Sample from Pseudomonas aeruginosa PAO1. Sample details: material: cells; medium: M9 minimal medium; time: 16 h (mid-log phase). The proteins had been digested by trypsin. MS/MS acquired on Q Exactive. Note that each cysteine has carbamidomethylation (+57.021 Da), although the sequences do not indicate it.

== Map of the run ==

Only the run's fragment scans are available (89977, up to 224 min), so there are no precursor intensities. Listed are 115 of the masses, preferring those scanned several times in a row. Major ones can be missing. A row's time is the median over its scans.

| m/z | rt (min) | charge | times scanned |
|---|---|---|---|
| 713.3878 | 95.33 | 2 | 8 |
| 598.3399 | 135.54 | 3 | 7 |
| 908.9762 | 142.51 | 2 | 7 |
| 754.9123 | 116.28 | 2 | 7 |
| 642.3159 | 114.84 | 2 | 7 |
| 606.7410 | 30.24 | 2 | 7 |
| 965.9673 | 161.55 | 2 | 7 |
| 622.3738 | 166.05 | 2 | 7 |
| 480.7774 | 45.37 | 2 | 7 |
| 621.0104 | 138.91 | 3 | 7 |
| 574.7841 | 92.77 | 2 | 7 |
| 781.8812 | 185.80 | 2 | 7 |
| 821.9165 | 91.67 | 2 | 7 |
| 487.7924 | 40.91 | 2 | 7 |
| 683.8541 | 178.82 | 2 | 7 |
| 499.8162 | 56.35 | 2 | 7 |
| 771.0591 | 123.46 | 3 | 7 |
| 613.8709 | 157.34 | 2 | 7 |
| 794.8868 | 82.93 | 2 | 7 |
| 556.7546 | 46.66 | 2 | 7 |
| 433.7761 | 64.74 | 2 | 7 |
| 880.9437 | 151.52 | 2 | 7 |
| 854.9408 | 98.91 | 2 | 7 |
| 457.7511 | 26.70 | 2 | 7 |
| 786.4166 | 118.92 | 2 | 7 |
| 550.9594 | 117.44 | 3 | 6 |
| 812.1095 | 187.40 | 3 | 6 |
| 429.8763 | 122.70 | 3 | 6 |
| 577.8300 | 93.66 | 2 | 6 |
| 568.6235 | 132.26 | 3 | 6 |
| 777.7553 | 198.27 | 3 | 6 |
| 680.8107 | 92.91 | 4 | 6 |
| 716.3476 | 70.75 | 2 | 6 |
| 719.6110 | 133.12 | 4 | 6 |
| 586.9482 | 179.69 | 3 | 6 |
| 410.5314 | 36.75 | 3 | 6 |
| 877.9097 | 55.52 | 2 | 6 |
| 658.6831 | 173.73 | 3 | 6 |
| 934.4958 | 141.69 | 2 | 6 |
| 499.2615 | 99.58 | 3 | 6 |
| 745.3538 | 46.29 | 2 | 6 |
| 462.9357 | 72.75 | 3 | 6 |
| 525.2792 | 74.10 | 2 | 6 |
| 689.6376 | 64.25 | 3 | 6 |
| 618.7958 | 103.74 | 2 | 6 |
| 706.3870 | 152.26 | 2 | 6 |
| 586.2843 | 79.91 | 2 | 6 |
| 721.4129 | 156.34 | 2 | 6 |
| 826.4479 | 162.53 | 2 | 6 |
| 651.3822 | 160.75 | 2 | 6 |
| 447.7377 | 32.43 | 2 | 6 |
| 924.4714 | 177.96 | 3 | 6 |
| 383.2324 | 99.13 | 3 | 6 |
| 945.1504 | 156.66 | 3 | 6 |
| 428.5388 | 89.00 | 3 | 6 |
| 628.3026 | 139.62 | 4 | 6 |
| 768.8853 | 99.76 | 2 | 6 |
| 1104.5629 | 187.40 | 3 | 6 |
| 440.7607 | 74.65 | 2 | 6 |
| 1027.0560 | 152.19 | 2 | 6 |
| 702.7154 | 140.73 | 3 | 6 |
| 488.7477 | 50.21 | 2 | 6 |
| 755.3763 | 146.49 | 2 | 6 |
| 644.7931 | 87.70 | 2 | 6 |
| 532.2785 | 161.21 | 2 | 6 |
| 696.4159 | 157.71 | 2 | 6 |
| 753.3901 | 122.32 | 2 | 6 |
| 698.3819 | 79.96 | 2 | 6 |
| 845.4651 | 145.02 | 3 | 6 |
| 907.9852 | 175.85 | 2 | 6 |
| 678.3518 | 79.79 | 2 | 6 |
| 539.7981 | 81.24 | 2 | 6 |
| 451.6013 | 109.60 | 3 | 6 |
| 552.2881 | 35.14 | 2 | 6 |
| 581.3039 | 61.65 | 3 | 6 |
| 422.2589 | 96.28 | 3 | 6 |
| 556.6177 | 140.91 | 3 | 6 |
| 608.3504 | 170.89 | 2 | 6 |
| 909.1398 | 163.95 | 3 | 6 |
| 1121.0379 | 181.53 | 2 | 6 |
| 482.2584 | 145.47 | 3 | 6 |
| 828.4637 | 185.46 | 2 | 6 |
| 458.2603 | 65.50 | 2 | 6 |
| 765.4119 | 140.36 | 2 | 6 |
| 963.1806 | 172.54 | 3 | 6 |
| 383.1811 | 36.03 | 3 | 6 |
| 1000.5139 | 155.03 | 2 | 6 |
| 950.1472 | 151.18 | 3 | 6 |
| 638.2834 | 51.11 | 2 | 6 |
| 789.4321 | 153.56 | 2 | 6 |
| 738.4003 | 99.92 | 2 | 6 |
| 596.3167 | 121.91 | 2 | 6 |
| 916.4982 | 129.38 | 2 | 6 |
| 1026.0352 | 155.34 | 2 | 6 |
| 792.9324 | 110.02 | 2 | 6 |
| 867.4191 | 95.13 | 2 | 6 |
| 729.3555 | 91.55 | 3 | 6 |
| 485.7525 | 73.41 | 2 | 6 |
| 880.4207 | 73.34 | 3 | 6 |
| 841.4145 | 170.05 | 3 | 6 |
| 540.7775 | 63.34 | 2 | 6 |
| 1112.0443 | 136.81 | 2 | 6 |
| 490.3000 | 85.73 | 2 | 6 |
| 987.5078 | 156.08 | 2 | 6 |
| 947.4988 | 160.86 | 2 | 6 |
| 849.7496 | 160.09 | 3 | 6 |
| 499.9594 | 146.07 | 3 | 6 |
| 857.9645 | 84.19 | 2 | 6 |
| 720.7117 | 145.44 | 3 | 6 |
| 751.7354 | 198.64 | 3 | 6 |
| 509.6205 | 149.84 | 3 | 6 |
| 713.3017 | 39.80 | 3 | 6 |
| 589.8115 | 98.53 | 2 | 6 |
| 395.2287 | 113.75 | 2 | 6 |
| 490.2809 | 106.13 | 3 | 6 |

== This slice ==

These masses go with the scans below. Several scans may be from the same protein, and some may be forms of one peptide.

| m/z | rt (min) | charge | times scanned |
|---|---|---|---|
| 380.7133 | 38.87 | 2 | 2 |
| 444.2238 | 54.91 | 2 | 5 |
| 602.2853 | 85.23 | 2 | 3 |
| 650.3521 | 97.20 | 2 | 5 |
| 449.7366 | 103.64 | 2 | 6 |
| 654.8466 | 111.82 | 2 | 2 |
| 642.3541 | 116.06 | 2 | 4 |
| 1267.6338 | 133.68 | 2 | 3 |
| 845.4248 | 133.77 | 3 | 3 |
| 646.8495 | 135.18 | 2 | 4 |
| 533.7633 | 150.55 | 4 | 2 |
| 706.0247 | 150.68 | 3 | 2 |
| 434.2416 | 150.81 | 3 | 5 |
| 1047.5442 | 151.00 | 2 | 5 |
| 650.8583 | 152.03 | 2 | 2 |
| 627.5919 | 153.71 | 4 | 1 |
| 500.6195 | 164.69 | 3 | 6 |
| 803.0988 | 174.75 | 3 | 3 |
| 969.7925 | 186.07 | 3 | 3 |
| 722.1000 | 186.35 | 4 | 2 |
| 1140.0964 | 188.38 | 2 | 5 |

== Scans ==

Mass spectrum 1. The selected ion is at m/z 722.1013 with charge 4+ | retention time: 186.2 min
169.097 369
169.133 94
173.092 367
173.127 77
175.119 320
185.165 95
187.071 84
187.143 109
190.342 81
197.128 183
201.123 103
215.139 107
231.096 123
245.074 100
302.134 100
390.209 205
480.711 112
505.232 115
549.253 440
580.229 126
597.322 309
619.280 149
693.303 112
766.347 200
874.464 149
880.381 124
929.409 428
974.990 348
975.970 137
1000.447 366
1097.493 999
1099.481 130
Possible identities:
- TAEDYLGEPVTEAVITVPAYFNDSQR (confidence 90%)
Protein: Chaperone protein DnaK (dnaK, Q9HV43)
Labelled peaks: y1 at 175.119; y3 at 390.209; y4 at 505.232; y5 at 619.280; y6 at 766.347; y7 at 929.409; y8 at 1000.447; y9 at 1097.493; y9^2 at 549.253; b2 at 173.092; b3 at 302.134; b5 at 580.229; b6 at 693.303; internal PA at 169.097; internal PV-28 at 169.133; internal VT-28 at 173.127; internal GE at 187.071; internal IT-28 at 187.143; internal PV at 197.128; internal VT at 201.123; internal IT at 215.139; internal TE at 231.096; internal ED at 245.074; internal PVTEAV at 597.322

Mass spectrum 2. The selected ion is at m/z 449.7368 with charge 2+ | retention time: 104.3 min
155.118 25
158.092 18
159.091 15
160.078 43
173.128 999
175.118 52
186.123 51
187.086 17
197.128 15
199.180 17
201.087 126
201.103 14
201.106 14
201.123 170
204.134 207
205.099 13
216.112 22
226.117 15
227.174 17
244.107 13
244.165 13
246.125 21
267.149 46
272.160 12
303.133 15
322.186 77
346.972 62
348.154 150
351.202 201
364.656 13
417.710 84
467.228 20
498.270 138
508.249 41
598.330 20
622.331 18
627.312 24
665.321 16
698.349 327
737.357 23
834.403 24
Possible identities:
- TVAEFFGK (confidence 99%)
Protein: Chaperone protein DnaK (dnaK, Q9HV43)
Labelled peaks: y2 at 204.134; y3 at 351.202; y4 at 498.270; y5 at 627.312; y6 at 698.349; b2 at 201.123; b3 at 272.160; y2-18 at 186.123; a2 at 173.128; a3 at 244.165; internal AE at 201.087; internal FG at 205.099; internal AEF at 348.154

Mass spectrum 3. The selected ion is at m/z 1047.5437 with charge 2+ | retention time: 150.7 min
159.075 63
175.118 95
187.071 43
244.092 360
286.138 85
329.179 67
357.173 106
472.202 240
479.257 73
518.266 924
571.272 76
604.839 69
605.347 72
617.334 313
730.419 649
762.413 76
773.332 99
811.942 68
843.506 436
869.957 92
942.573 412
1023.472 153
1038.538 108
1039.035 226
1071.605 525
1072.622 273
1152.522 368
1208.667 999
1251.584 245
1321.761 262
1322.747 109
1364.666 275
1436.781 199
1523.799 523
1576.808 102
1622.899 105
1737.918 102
Possible identities:
- DAGLDVSDIHEVILVGGQTR (confidence 99%)
Protein: Chaperone protein DnaK (dnaK, Q9HV43)
Labelled peaks: y1 at 175.118; y5 at 518.266; y6 at 617.334; y7 at 730.419; y8 at 843.506; y9 at 942.573; y10 at 1071.605; y11 at 1208.667; y11^2 at 604.839; y12 at 1321.761; y13 at 1436.781; y14 at 1523.799; y14^2 at 762.413; y15 at 1622.899; y15^2 at 811.942; y16 at 1737.918; b2 at 187.071; b3 at 244.092; b4 at 357.173; b5 at 472.202; b6 at 571.272; b8 at 773.332; b10 at 1023.472; b11 at 1152.522; b12 at 1251.584; b13 at 1364.666; b15 at 1576.808; a2 at 159.075; a4 at 329.179; p-18^2 at 1038.538; p-17^2 at 1039.035; internal GLD at 286.138; internal IHEV at 479.257

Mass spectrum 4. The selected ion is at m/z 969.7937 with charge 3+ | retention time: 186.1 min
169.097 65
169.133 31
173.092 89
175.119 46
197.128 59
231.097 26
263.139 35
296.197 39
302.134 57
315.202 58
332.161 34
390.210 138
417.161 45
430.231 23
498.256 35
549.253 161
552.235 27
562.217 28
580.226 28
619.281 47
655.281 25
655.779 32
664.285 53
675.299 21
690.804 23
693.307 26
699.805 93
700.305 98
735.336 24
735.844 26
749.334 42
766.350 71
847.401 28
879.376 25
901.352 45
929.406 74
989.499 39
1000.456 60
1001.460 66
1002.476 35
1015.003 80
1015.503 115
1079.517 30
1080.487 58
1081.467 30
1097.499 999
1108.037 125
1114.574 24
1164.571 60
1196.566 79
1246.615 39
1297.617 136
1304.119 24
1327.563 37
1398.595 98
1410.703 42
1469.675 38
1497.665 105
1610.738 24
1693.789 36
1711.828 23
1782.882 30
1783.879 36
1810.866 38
Relative to scan 1, the neutral mass is about 21.98 Da heavier. Shared peaks include scan 1's y1, y3, y5, y6, y7, y8, y9 and y9^2.
Possible identities:
- TAEDYLGEPVTEAVITVPAYFNDSQR with a sodium ion in place of a proton (+21.982 Da); the site is not settled (confidence 90%)
Protein: Chaperone protein DnaK (dnaK, Q9HV43)
Labelled peaks: y1 at 175.119; y3 at 390.210; y5 at 619.281; y6 at 766.350; y7 at 929.406; y8 at 1000.456; y9 at 1097.499; y9^2 at 549.253; y10 at 1196.566; y11 at 1297.617; y12 at 1410.703; y19^2 at 1079.517; y20^2 at 1108.037; y21^2 at 1164.571; b2 at 173.092; b3 at 302.134; b4 at 417.161; b5 at 580.226; b6 at 693.307; b8 at 901.352; b12 at 1327.563; b13 at 1398.595; b14 at 1497.665; b15 at 1610.738; b17 at 1810.866; y9-17 at 1080.487; b5-18 at 562.217; b6-18 at 675.299; b16-18 at 1693.789; a14 at 1469.675; a17 at 1782.882; internal PA at 169.097; internal PV-28 at 169.133; internal PV at 197.128; internal TE at 231.097; internal PAY at 332.161; internal PVTEA at 498.256; y8 isotope at 1001.460; a17 isotope at 1783.879

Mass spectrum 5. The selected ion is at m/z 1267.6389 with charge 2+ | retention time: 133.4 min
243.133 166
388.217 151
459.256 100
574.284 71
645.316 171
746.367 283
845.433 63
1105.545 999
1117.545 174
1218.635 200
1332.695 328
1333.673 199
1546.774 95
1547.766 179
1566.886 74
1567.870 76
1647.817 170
Possible identities:
- IELSSTQQTDVNLPYVTADASGPK (confidence 99%)
Protein: Chaperone protein DnaK (dnaK, Q9HV43)
Labelled peaks: y4 at 388.217; y5 at 459.256; y6 at 574.284; y7 at 645.316; y8 at 746.367; y9 at 845.433; y11 at 1105.545; y12 at 1218.635; y13 at 1332.695; y15 at 1546.774; y16 at 1647.817; b2 at 243.133

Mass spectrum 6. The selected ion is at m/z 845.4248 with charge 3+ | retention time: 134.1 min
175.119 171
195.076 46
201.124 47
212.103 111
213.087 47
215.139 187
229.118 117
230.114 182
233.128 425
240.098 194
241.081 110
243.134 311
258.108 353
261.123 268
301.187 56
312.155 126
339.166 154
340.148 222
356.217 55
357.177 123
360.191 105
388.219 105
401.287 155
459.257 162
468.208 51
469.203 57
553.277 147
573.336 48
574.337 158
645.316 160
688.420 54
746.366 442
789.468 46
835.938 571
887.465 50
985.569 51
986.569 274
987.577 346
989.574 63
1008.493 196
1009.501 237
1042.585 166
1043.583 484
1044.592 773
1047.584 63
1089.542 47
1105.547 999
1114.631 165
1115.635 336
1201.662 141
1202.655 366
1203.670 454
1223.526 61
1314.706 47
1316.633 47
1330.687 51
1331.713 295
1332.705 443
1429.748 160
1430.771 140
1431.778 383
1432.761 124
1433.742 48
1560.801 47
Same neutral mass as scan 5, at another charge. Recurring here: that scan's b2, y4, y5, y7, y8 and y11.
Possible identities:
- IELSSTQQTDVNLPYVTADASGPK (confidence 90%)
Protein: Chaperone protein DnaK (dnaK, Q9HV43)
Labelled peaks: y3 at 301.187; y4 at 388.219; y5 at 459.257; y7 at 645.316; y8 at 746.366; y10 at 1008.493; y11 at 1105.547; y11^2 at 553.277; b2 at 243.134; b3 at 356.217; b12 at 1316.633; a2 at 215.139; internal ADA at 258.108; internal PYV at 360.191; y10 isotope at 1009.501

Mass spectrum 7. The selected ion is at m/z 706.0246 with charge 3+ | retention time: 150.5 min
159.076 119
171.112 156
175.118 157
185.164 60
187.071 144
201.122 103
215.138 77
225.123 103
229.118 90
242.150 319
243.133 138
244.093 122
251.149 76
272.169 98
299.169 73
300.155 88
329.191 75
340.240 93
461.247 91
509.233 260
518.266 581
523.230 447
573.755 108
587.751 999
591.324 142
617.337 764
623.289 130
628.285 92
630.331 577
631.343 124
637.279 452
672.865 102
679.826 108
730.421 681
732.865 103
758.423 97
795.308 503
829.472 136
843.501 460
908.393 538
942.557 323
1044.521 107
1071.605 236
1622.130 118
Compared with scan 3, this peptide measures about 21.98 Da heavier. The peaks in common include that scan's b3, y1, y5, y6, y7, y8, y9 and y10. Moved by the same mass: that scan's b8 to 795.308.
Possible identities:
- DAGLDVSDIHEVILVGGQTR and a sodium ion in place of a proton (+21.982 Da), position not fixed by the fragments (confidence 90%)
Protein: Chaperone protein DnaK (dnaK, Q9HV43)
Labelled peaks: y1 at 175.118; y4 at 461.247; y5 at 518.266; y6 at 617.337; y7 at 730.421; y8 at 843.501; y9 at 942.557; y10 at 1071.605; b2 at 187.071; b3 at 244.093; b8 at 795.308; b9 at 908.393; b10^2 at 523.230; b11^2 at 587.751; b12^2 at 637.279; b12-18^2 at 628.285; a2 at 159.076; internal GL at 171.112; internal DI-28 at 201.122; internal DI at 229.118; internal AGL at 242.150; internal IH at 251.149

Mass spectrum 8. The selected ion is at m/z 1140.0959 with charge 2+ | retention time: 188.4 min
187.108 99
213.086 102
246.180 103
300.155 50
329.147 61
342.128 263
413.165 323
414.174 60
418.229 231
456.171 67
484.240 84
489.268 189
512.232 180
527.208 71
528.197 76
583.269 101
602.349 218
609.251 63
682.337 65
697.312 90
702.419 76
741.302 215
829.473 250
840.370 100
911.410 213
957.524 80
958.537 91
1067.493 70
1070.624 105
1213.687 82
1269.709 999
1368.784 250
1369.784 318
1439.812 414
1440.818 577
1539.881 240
Possible identities:
- DVNPDEAVAVGAAIQGAVLAGDVK (confidence 99%)
Protein: Chaperone protein DnaK (dnaK, Q9HV43)
Labelled peaks: y2 at 246.180; y4 at 418.229; y5 at 489.268; y6 at 602.349; y9 at 829.473; y10 at 957.524; y11 at 1070.624; y14 at 1269.709; y15 at 1368.784; y16 at 1439.812; b3 at 329.147; b7 at 741.302; b8 at 840.370; b9 at 911.410; b11 at 1067.493; a2 at 187.108; internal PD at 213.086; internal EAV at 300.155; internal PDE at 342.128; internal PDEA at 413.165; internal NPDE at 456.171; internal PDEAV at 512.232; internal PDEAVA at 583.269; y15 isotope at 1369.784; y16 isotope at 1440.818

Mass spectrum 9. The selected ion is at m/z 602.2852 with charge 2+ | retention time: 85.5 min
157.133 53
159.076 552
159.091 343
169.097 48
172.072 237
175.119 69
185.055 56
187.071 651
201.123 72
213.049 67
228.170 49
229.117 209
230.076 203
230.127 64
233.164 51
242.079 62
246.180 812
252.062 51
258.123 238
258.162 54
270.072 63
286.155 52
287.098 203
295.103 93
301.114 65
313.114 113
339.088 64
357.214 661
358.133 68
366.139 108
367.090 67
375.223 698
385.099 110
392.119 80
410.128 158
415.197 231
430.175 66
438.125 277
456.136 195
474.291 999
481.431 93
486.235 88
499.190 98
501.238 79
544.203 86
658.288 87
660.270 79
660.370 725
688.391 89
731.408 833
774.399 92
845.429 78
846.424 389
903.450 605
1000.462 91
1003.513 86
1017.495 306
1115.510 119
Possible identities:
- ADNGDAWVEVK (confidence 99%)
Protein: Chaperone protein DnaK (dnaK, Q9HV43)
Labelled peaks: y2 at 246.180; y3 at 375.223; y4 at 474.291; y5 at 660.370; y6 at 731.408; y7 at 846.424; y8 at 903.450; y9 at 1017.495; b2 at 187.071; b3 at 301.114; b4 at 358.133; b6 at 544.203; y2-18 at 228.170; y3-18 at 357.214; y9-17 at 1000.462; y10-17 at 1115.510; b5-17 at 456.136; a2 at 159.076; internal NG at 172.072; internal VE-28 at 201.123; internal VE at 229.117; internal DN at 230.076; internal AW-28 at 230.127; internal AW at 258.123; internal WV-28 at 258.162; internal WV at 286.155; internal DNG at 287.098; internal WVE at 415.197; internal AWVE at 486.235; immonium W at 159.091

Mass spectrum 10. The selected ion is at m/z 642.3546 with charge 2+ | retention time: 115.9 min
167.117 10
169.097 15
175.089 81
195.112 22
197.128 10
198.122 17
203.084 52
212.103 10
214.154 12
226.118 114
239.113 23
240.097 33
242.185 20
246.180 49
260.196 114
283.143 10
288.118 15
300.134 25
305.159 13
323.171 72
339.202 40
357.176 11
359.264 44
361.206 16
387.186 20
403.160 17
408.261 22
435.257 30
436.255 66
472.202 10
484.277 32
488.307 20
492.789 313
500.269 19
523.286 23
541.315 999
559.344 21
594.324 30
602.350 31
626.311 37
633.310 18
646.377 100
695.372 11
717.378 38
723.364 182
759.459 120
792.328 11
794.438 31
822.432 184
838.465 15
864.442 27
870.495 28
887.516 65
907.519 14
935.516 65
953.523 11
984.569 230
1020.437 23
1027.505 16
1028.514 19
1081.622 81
Possible identities:
- MAPPQISAEVLK (confidence 99%)
Protein: Chaperone protein DnaK (dnaK, Q9HV43)
Labelled peaks: y2 at 260.196; y3 at 359.264; y4 at 488.307; y5 at 559.344; y6 at 646.377; y7 at 759.459; y8 at 887.516; y9 at 984.569; y9^2 at 492.789; y10 at 1081.622; y10^2 at 541.315; b2 at 203.084; b3 at 300.134; y2-18 at 242.185; y8-17 at 870.495; y8-18^2 at 435.257; y9-17^2 at 484.277; a2 at 175.089; internal PP-28 at 167.117; internal AP at 169.097; internal PP at 195.112; internal PQ-28 at 198.122; internal PQ at 226.118; internal SAE at 288.118; internal PPQ at 323.171; internal PQI at 339.202; internal SAEV at 387.186; internal PPQI at 436.255; internal PPQIS at 523.286; internal PPQISA at 594.324; internal PQISAE at 626.311
Further peaks fit a co-eluting peptide: QQYFDGALDVK (2+), giving y2 at 246.180; y3 at 361.206; y6 at 602.350; y7 at 717.378; y8 at 864.442; y9 at 1027.505

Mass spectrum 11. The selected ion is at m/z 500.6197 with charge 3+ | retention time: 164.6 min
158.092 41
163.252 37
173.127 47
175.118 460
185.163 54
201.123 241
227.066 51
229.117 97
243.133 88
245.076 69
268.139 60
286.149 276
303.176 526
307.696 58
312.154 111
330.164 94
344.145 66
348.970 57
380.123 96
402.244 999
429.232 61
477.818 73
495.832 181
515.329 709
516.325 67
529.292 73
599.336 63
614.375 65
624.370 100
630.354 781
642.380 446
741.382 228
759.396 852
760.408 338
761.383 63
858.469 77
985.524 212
Possible identities:
- AKLESLVEDLVQR (confidence 99%)
Protein: Chaperone protein DnaK (dnaK, Q9HV43)
Labelled peaks: y1 at 175.118; y2 at 303.176; y3 at 402.244; y4 at 515.329; y5 at 630.354; y6 at 759.396; y7 at 858.469; b5 at 529.292; b6 at 642.380; b9 at 985.524; b11^2 at 599.336; y1-17 at 158.092; y2-17 at 286.149; y6-18 at 741.382; b6-18 at 624.370; internal SL-28 at 173.127; internal SL at 201.123; internal ED-18 at 227.066; internal VE at 229.117; internal LE at 243.133; internal ED at 245.076; internal LES-18 at 312.154; internal LES at 330.164; internal VED at 344.145; internal ESLV at 429.232

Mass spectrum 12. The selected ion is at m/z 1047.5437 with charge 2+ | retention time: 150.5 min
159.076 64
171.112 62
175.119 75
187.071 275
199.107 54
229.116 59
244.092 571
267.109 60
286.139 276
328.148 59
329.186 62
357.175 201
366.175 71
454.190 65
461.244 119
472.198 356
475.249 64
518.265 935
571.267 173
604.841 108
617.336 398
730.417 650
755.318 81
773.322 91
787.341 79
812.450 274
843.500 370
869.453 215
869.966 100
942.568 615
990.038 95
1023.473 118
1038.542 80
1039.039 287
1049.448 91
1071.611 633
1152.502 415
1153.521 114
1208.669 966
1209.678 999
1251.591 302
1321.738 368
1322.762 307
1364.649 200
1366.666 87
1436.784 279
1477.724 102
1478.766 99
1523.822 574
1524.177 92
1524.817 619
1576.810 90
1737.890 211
Same precursor as scan 3 and at about the same time. Recurring here: that scan's y9, y10, y11, y11^2, y12, y13, y14 and y16.
Possible identities:
- DAGLDVSDIHEVILVGGQTR (confidence 99%)
Protein: Chaperone protein DnaK (dnaK, Q9HV43)
Labelled peaks: y1 at 175.119; y4 at 461.244; y5 at 518.265; y6 at 617.336; y7 at 730.417; y8 at 843.500; y9 at 942.568; y10 at 1071.611; y11 at 1208.669; y11^2 at 604.841; y12 at 1321.738; y13 at 1436.784; y14 at 1523.822; y16 at 1737.890; y16^2 at 869.453; y19^2 at 990.038; b2 at 187.071; b3 at 244.092; b4 at 357.175; b5 at 472.198; b6 at 571.267; b8 at 773.322; b10 at 1023.473; b11 at 1152.502; b12 at 1251.591; b13 at 1364.649; b14 at 1477.724; b15 at 1576.810; b5-18 at 454.190; b8-18 at 755.318; a2 at 159.076; p-18^2 at 1038.542; p-17^2 at 1039.039; internal GL at 171.112; internal LD at 229.116; internal HE at 267.109; internal GLD at 286.139; internal DIH at 366.175; y11 isotope at 1209.678; y14 isotope at 1524.817

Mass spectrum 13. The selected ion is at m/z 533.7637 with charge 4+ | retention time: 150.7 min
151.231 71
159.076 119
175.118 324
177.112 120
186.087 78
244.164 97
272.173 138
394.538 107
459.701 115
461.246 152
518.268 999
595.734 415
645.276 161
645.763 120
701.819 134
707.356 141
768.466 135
Possible identities:
- DAGLDVSDIHEVILVGGQTR and a potassium ion in place of a proton (+37.956 Da), position not fixed by the fragments (confidence 40%)
Protein: Chaperone protein DnaK (dnaK, Q9HV43), if the peptide is right
Labelled peaks: y1 at 175.118; y4 at 461.246; y5 at 518.268; b11^2 at 595.734; b12^2 at 645.276; b13^2 at 701.819; internal GQ at 186.087

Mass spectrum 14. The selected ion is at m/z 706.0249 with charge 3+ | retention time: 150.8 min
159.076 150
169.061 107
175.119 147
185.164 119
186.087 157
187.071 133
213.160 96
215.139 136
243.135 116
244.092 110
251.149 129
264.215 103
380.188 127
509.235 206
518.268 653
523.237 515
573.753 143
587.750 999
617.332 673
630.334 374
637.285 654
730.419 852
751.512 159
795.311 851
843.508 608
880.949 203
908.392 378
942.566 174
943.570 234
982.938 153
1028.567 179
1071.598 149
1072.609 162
The same precursor as scan 7 and at about the same time. Shared peaks include that scan's b12^2, y1, y5, y6, y7, y8, y9 and y10.
Possible identities:
- DAGLDVSDIHEVILVGGQTR + a sodium ion in place of a proton (+21.982 Da) (site open) (confidence 90%)
Protein: Chaperone protein DnaK (dnaK, Q9HV43)
Labelled peaks: y1 at 175.119; y5 at 518.268; y6 at 617.332; y7 at 730.419; y8 at 843.508; y9 at 942.566; y10 at 1071.598; b2 at 187.071; b3 at 244.092; b8 at 795.311; b9 at 908.392; b10^2 at 523.237; b11^2 at 587.750; b12^2 at 637.285; b2-18 at 169.061; a2 at 159.076; internal VI-28 at 185.164; internal GQ at 186.087; internal VI at 213.160; internal IH at 251.149; y10 isotope at 1072.609

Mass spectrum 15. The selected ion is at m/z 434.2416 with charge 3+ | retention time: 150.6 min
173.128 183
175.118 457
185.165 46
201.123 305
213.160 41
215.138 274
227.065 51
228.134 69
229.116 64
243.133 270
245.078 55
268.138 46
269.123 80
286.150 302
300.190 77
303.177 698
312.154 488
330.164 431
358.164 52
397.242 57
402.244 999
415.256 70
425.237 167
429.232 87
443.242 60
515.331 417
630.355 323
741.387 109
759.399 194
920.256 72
Compared with scan 11, the neutral mass is about 199.13 Da lighter. The peaks in common include scan 11's y1, y2, y3, y4, y5 and y6. Moved by the same mass: scan 11's b5 to 330.164 (b3 here).
Possible identities:
- LESLVEDLVQR (confidence 99%)
Protein: Chaperone protein DnaK (dnaK, Q9HV43)
Labelled peaks: y1 at 175.118; y2 at 303.177; y3 at 402.244; y4 at 515.331; y5 at 630.355; y6 at 759.399; b2 at 243.133; b3 at 330.164; y2-17 at 286.150; y6-18 at 741.387; b3-18 at 312.154; b4-18 at 425.237; a2 at 215.138; internal SL-28 at 173.128; internal LV-28 at 185.165; internal SL at 201.123; internal LV at 213.160; internal ED-18 at 227.065; internal VQ at 228.134; internal VE at 229.116; internal ED at 245.078; internal SLV at 300.190; internal ESLV at 429.232

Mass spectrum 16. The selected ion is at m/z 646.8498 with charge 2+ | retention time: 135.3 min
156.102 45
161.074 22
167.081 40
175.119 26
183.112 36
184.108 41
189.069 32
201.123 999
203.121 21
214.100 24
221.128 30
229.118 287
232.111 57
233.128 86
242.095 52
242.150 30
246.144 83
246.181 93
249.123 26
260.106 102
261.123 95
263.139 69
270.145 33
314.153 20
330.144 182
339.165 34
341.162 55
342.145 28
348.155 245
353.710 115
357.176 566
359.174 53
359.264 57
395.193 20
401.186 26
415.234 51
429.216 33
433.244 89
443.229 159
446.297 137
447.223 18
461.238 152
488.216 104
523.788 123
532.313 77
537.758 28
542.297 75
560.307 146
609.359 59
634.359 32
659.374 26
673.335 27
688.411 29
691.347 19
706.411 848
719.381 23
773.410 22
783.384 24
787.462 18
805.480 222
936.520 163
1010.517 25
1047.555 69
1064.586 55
Possible identities:
- DIQMVPYSIVK (confidence 99%)
Protein: Chaperone protein DnaK (dnaK, Q9HV43)
Labelled peaks: y2 at 246.181; y3 at 359.264; y4 at 446.297; y5 at 609.359; y6 at 706.411; y6^2 at 353.710; y7 at 805.480; y8 at 936.520; y9 at 1064.586; b2 at 229.118; b3 at 357.176; b4 at 488.216; y7-18 at 787.462; y9-17 at 1047.555; y9-18^2 at 523.788; b3-18 at 339.165; a2 at 201.123; internal QM-28 at 232.111; internal PY-28 at 233.128; internal IQ at 242.150; internal QM at 260.106; internal PY at 261.123; internal PYS-18 at 330.144; internal PYS at 348.155; internal QMV at 359.174; internal VPYS at 447.223; internal PYSI at 461.238; internal PYSIV at 560.307

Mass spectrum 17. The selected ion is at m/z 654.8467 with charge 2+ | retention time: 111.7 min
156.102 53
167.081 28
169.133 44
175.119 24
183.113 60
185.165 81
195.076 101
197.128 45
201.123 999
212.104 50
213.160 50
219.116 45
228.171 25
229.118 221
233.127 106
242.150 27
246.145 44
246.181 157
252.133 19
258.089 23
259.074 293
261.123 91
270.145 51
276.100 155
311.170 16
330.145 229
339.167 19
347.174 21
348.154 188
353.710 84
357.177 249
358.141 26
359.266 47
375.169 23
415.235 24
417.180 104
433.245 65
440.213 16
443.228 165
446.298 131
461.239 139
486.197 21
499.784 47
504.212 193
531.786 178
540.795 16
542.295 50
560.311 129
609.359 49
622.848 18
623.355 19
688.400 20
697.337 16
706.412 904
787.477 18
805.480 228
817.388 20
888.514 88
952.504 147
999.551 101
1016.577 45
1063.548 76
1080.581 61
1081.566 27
Compared with scan 16, this peptide measures about 15.99 Da heavier. Recurring here: that scan's b3, y2, y3, y4, y5, y6, y6^2 and y7. Moved by the same mass: that scan's b4 to 504.212, y9 to 1080.581.
Possible identities:
- DIQM[+15.9949]VPYSIVK (confidence 99%)
Protein: Chaperone protein DnaK (dnaK, Q9HV43)
Labelled peaks: y2 at 246.181; y3 at 359.266; y4 at 446.298; y5 at 609.359; y6 at 706.412; y6^2 at 353.710; y7 at 805.480; y9 at 1080.581; y9^2 at 540.795; b2 at 229.118; b3 at 357.177; b4 at 504.212; y2-18 at 228.171; y6-18 at 688.400; y7-18 at 787.477; y8-64 at 888.514; y9-64 at 1016.577; y9-17 at 1063.548; y9-18^2 at 531.786; b3-18 at 339.167; b4-64 at 440.213; b4-18 at 486.197; a2 at 201.123; p-64^2 at 622.848; internal VP-28 at 169.133; internal IV-28 at 185.165; internal VP at 197.128; internal IV at 213.160; internal PY-28 at 233.127; internal IQ at 242.150; internal PY at 261.123; internal QM[+15.9949] at 276.100; internal PYS-18 at 330.145; internal PYS at 348.154; internal QM[+15.9949]V at 375.169; internal PYSI at 461.239; internal PYSIV at 560.311; p-64^2 isotope at 623.355

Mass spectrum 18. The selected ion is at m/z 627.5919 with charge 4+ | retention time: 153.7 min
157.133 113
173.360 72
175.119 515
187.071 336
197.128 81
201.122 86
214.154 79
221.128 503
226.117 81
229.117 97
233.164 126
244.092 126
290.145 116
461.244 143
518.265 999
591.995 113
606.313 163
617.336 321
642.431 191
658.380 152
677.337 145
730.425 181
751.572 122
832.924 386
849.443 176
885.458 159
Relative to scan 3, the neutral mass is about 413.27 Da heavier. The peaks in common include scan 3's y1, y5, y6 and y7. Shifted by that mass: that scan's b5 to 885.458 (b9 here).
Possible identities:
- TALKDAGLDVSDIHEVILVGGQTR (confidence 90%)
Protein: Chaperone protein DnaK (dnaK, Q9HV43)
Labelled peaks: y1 at 175.119; y4 at 461.244; y5 at 518.265; y6 at 617.336; y7 at 730.425; b9 at 885.458; b16^2 at 832.924; internal DA at 187.071; internal LD-28 at 201.122; internal LD at 229.117; internal DAG at 244.092

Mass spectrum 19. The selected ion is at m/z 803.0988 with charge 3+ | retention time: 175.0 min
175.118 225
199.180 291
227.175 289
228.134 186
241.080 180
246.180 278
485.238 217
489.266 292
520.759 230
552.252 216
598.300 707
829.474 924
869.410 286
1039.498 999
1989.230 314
Relative to scan 8, the neutral mass is about 128.10 Da heavier. Recurring here: that scan's y2, y5 and y9. Shifted by that mass: scan 8's b9 to 1039.498 (b10 here).
Possible identities:
- KDVNPDEAVAVGAAIQGAVLAGDVK (confidence 90%)
Protein: Chaperone protein DnaK (dnaK, Q9HV43)
Labelled peaks: y2 at 246.180; y5 at 489.266; y9 at 829.474; b10 at 1039.498; b12^2 at 598.300; internal AVG at 228.134

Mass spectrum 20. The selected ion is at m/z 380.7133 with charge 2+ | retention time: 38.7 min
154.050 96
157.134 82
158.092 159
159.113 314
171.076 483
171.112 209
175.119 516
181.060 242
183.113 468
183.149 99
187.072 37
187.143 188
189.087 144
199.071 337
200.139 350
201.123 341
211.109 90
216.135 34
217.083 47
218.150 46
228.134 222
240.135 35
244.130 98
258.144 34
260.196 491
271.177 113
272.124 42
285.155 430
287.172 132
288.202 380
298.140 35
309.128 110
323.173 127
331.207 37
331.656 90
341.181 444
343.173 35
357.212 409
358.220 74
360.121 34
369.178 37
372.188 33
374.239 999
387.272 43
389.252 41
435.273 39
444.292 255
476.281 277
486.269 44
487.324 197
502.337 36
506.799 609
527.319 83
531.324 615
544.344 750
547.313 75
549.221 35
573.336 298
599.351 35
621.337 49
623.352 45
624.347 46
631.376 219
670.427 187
Possible identities:
- ESGINLK (confidence 98%)
Protein: Chaperone protein DnaK (dnaK, Q9HV43)
Labelled peaks: y2 at 260.196; y3 at 374.239; y4 at 487.324; y5 at 544.344; y6 at 631.376; b2 at 217.083; y3-17 at 357.212; y5-17 at 527.319; b2-18 at 199.071; b4-18 at 369.178; a2 at 189.087; internal SGI-18 at 240.135; internal SGI at 258.144; internal GIN at 285.155; internal SGIN at 372.188

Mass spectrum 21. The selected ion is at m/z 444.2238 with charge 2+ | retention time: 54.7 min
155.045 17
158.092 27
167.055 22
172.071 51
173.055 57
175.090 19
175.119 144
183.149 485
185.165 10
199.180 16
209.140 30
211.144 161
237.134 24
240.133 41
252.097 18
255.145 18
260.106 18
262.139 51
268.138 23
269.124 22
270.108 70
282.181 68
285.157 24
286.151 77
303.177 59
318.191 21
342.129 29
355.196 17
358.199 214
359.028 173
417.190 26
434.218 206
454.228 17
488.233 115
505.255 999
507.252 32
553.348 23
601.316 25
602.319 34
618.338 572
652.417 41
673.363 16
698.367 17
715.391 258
Possible identities:
- GDPLAMQR (confidence 99%)
Protein: Chaperone protein DnaK (dnaK, Q9HV43)
Labelled peaks: y1 at 175.119; y2 at 303.177; y3 at 434.218; y4 at 505.255; y5 at 618.338; y6 at 715.391; y6^2 at 358.199; b2 at 173.055; b3 at 270.108; b5 at 454.228; y1-17 at 158.092; y2-17 at 286.151; y3-17 at 417.190; y4-17 at 488.233; y5-17 at 601.316; y6-17 at 698.367; b2-18 at 155.045; b3-18 at 252.097; internal PL-28 at 183.149; internal PL at 211.144; internal MQ at 260.106; internal PLA at 282.181

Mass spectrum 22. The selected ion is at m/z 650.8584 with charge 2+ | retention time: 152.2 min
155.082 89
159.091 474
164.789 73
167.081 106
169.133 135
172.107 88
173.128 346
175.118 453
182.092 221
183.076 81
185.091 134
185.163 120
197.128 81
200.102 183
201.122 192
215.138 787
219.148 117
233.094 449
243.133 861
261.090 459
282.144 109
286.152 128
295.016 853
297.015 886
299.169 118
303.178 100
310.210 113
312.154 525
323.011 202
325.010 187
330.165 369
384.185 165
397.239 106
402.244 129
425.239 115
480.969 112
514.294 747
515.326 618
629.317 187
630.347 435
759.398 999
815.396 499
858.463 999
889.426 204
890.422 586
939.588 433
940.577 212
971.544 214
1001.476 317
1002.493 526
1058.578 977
Same neutral mass as scan 15, in a different charge state, but 2 min later. Shared peaks include scan 15's b2, b3, y1, y2, y3, y4, y5 and y6.
Possible identities:
- LESLVEDLVQR (confidence 99%)
Protein: Chaperone protein DnaK (dnaK, Q9HV43)
Labelled peaks: y1 at 175.118; y2 at 303.178; y3 at 402.244; y4 at 515.326; y5 at 630.347; y6 at 759.398; y7 at 858.463; y8 at 971.544; y9 at 1058.578; b2 at 243.133; b3 at 330.165; y2-17 at 286.152; b3-18 at 312.154; b4-18 at 425.239; a2 at 215.138; internal SL-28 at 173.128; internal SL at 201.122

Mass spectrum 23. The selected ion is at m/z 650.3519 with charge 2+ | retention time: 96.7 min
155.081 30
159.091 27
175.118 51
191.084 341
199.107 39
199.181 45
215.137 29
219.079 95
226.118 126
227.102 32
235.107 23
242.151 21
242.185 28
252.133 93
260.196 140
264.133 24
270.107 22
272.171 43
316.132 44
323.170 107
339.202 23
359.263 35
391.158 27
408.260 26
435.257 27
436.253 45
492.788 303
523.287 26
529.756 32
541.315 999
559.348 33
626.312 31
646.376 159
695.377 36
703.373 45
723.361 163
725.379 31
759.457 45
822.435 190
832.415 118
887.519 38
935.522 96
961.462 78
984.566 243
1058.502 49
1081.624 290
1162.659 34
Relative to scan 10, this peptide measures about 15.99 Da heavier. The peaks in common include that scan's y5, y6, y7, y8, y9, y9^2, y10 and y10^2. Shifted by that mass: that scan's b2 to 219.079, b3 to 316.132.
Possible identities:
- M[+15.9949]APPQISAEVLK (confidence 99%)
Protein: Chaperone protein DnaK (dnaK, Q9HV43)
Labelled peaks: y2 at 260.196; y3 at 359.263; y5 at 559.348; y6 at 646.376; y7 at 759.457; y8 at 887.519; y9 at 984.566; y9^2 at 492.788; y10 at 1081.624; y10^2 at 541.315; b2 at 219.079; b3 at 316.132; y2-18 at 242.185; y8-18^2 at 435.257; b2-64 at 155.081; b3-64 at 252.133; a2 at 191.084; internal PQ at 226.118; internal QI at 242.151; internal PPQ at 323.170; internal PQI at 339.202; internal PPQI at 436.253; internal PPQIS at 523.287; internal PQISAE at 626.312
Further peaks fit a co-eluting peptide: GWPEEGIEAGTR (2+), giving y1 at 175.118; y7 at 703.373; y8 at 832.415; y9 at 961.462; y10 at 1058.502

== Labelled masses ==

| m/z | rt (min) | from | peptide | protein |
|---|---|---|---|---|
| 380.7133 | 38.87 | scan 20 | ESGINLK | dnaK |
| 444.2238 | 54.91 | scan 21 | GDPLAMQR | dnaK |
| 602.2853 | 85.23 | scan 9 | ADNGDAWVEVK | dnaK |
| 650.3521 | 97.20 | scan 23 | M[+15.9949]APPQISAEVLK | dnaK |
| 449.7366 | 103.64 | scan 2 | TVAEFFGK | dnaK |
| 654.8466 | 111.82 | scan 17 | DIQM[+15.9949]VPYSIVK | dnaK |
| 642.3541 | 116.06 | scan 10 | MAPPQISAEVLK | dnaK |
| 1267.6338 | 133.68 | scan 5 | IELSSTQQTDVNLPYVTADASGPK | dnaK |
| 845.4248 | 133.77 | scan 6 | IELSSTQQTDVNLPYVTADASGPK | dnaK |
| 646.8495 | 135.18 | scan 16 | DIQMVPYSIVK | dnaK |
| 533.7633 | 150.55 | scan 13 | DAGLDVSDIHEVILVGGQTR with a potassium ion in place of a proton (+37.956 Da) (unlocalised) (only a guess) | dnaK, if the peptide is right |
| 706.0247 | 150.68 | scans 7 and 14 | DAGLDVSDIHEVILVGGQTR, carrying a sodium ion in place of a proton (+21.982 Da) at an undetermined site | dnaK |
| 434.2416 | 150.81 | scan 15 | LESLVEDLVQR | dnaK |
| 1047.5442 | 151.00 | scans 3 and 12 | DAGLDVSDIHEVILVGGQTR | dnaK |
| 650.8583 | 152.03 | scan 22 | LESLVEDLVQR | dnaK |
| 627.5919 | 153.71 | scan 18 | TALKDAGLDVSDIHEVILVGGQTR | dnaK |
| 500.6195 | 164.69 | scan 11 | AKLESLVEDLVQR | dnaK |
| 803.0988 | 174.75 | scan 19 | KDVNPDEAVAVGAAIQGAVLAGDVK | dnaK |
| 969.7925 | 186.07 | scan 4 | TAEDYLGEPVTEAVITVPAYFNDSQR plus a sodium ion in place of a proton (+21.982 Da), site not determined | dnaK |
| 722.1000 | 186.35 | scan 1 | TAEDYLGEPVTEAVITVPAYFNDSQR | dnaK |
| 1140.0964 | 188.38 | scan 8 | DVNPDEAVAVGAAIQGAVLAGDVK | dnaK |

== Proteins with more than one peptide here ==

- Scans 1, 2, 3, 4, 5, 6, 7, 8, 9, 10, 11, 12, 14, 15, 16, 17, 18, 19, 20, 21, 22 and 23: 14 peptides of Chaperone protein DnaK (dnaK, Q9HV43). These scans cover residues 85-106, 110-121, 126-151, 247-261, 271-294, 303-315, 322-345, 352-359 and 363-387 of its 637 residues. Scan 13 may belong here too.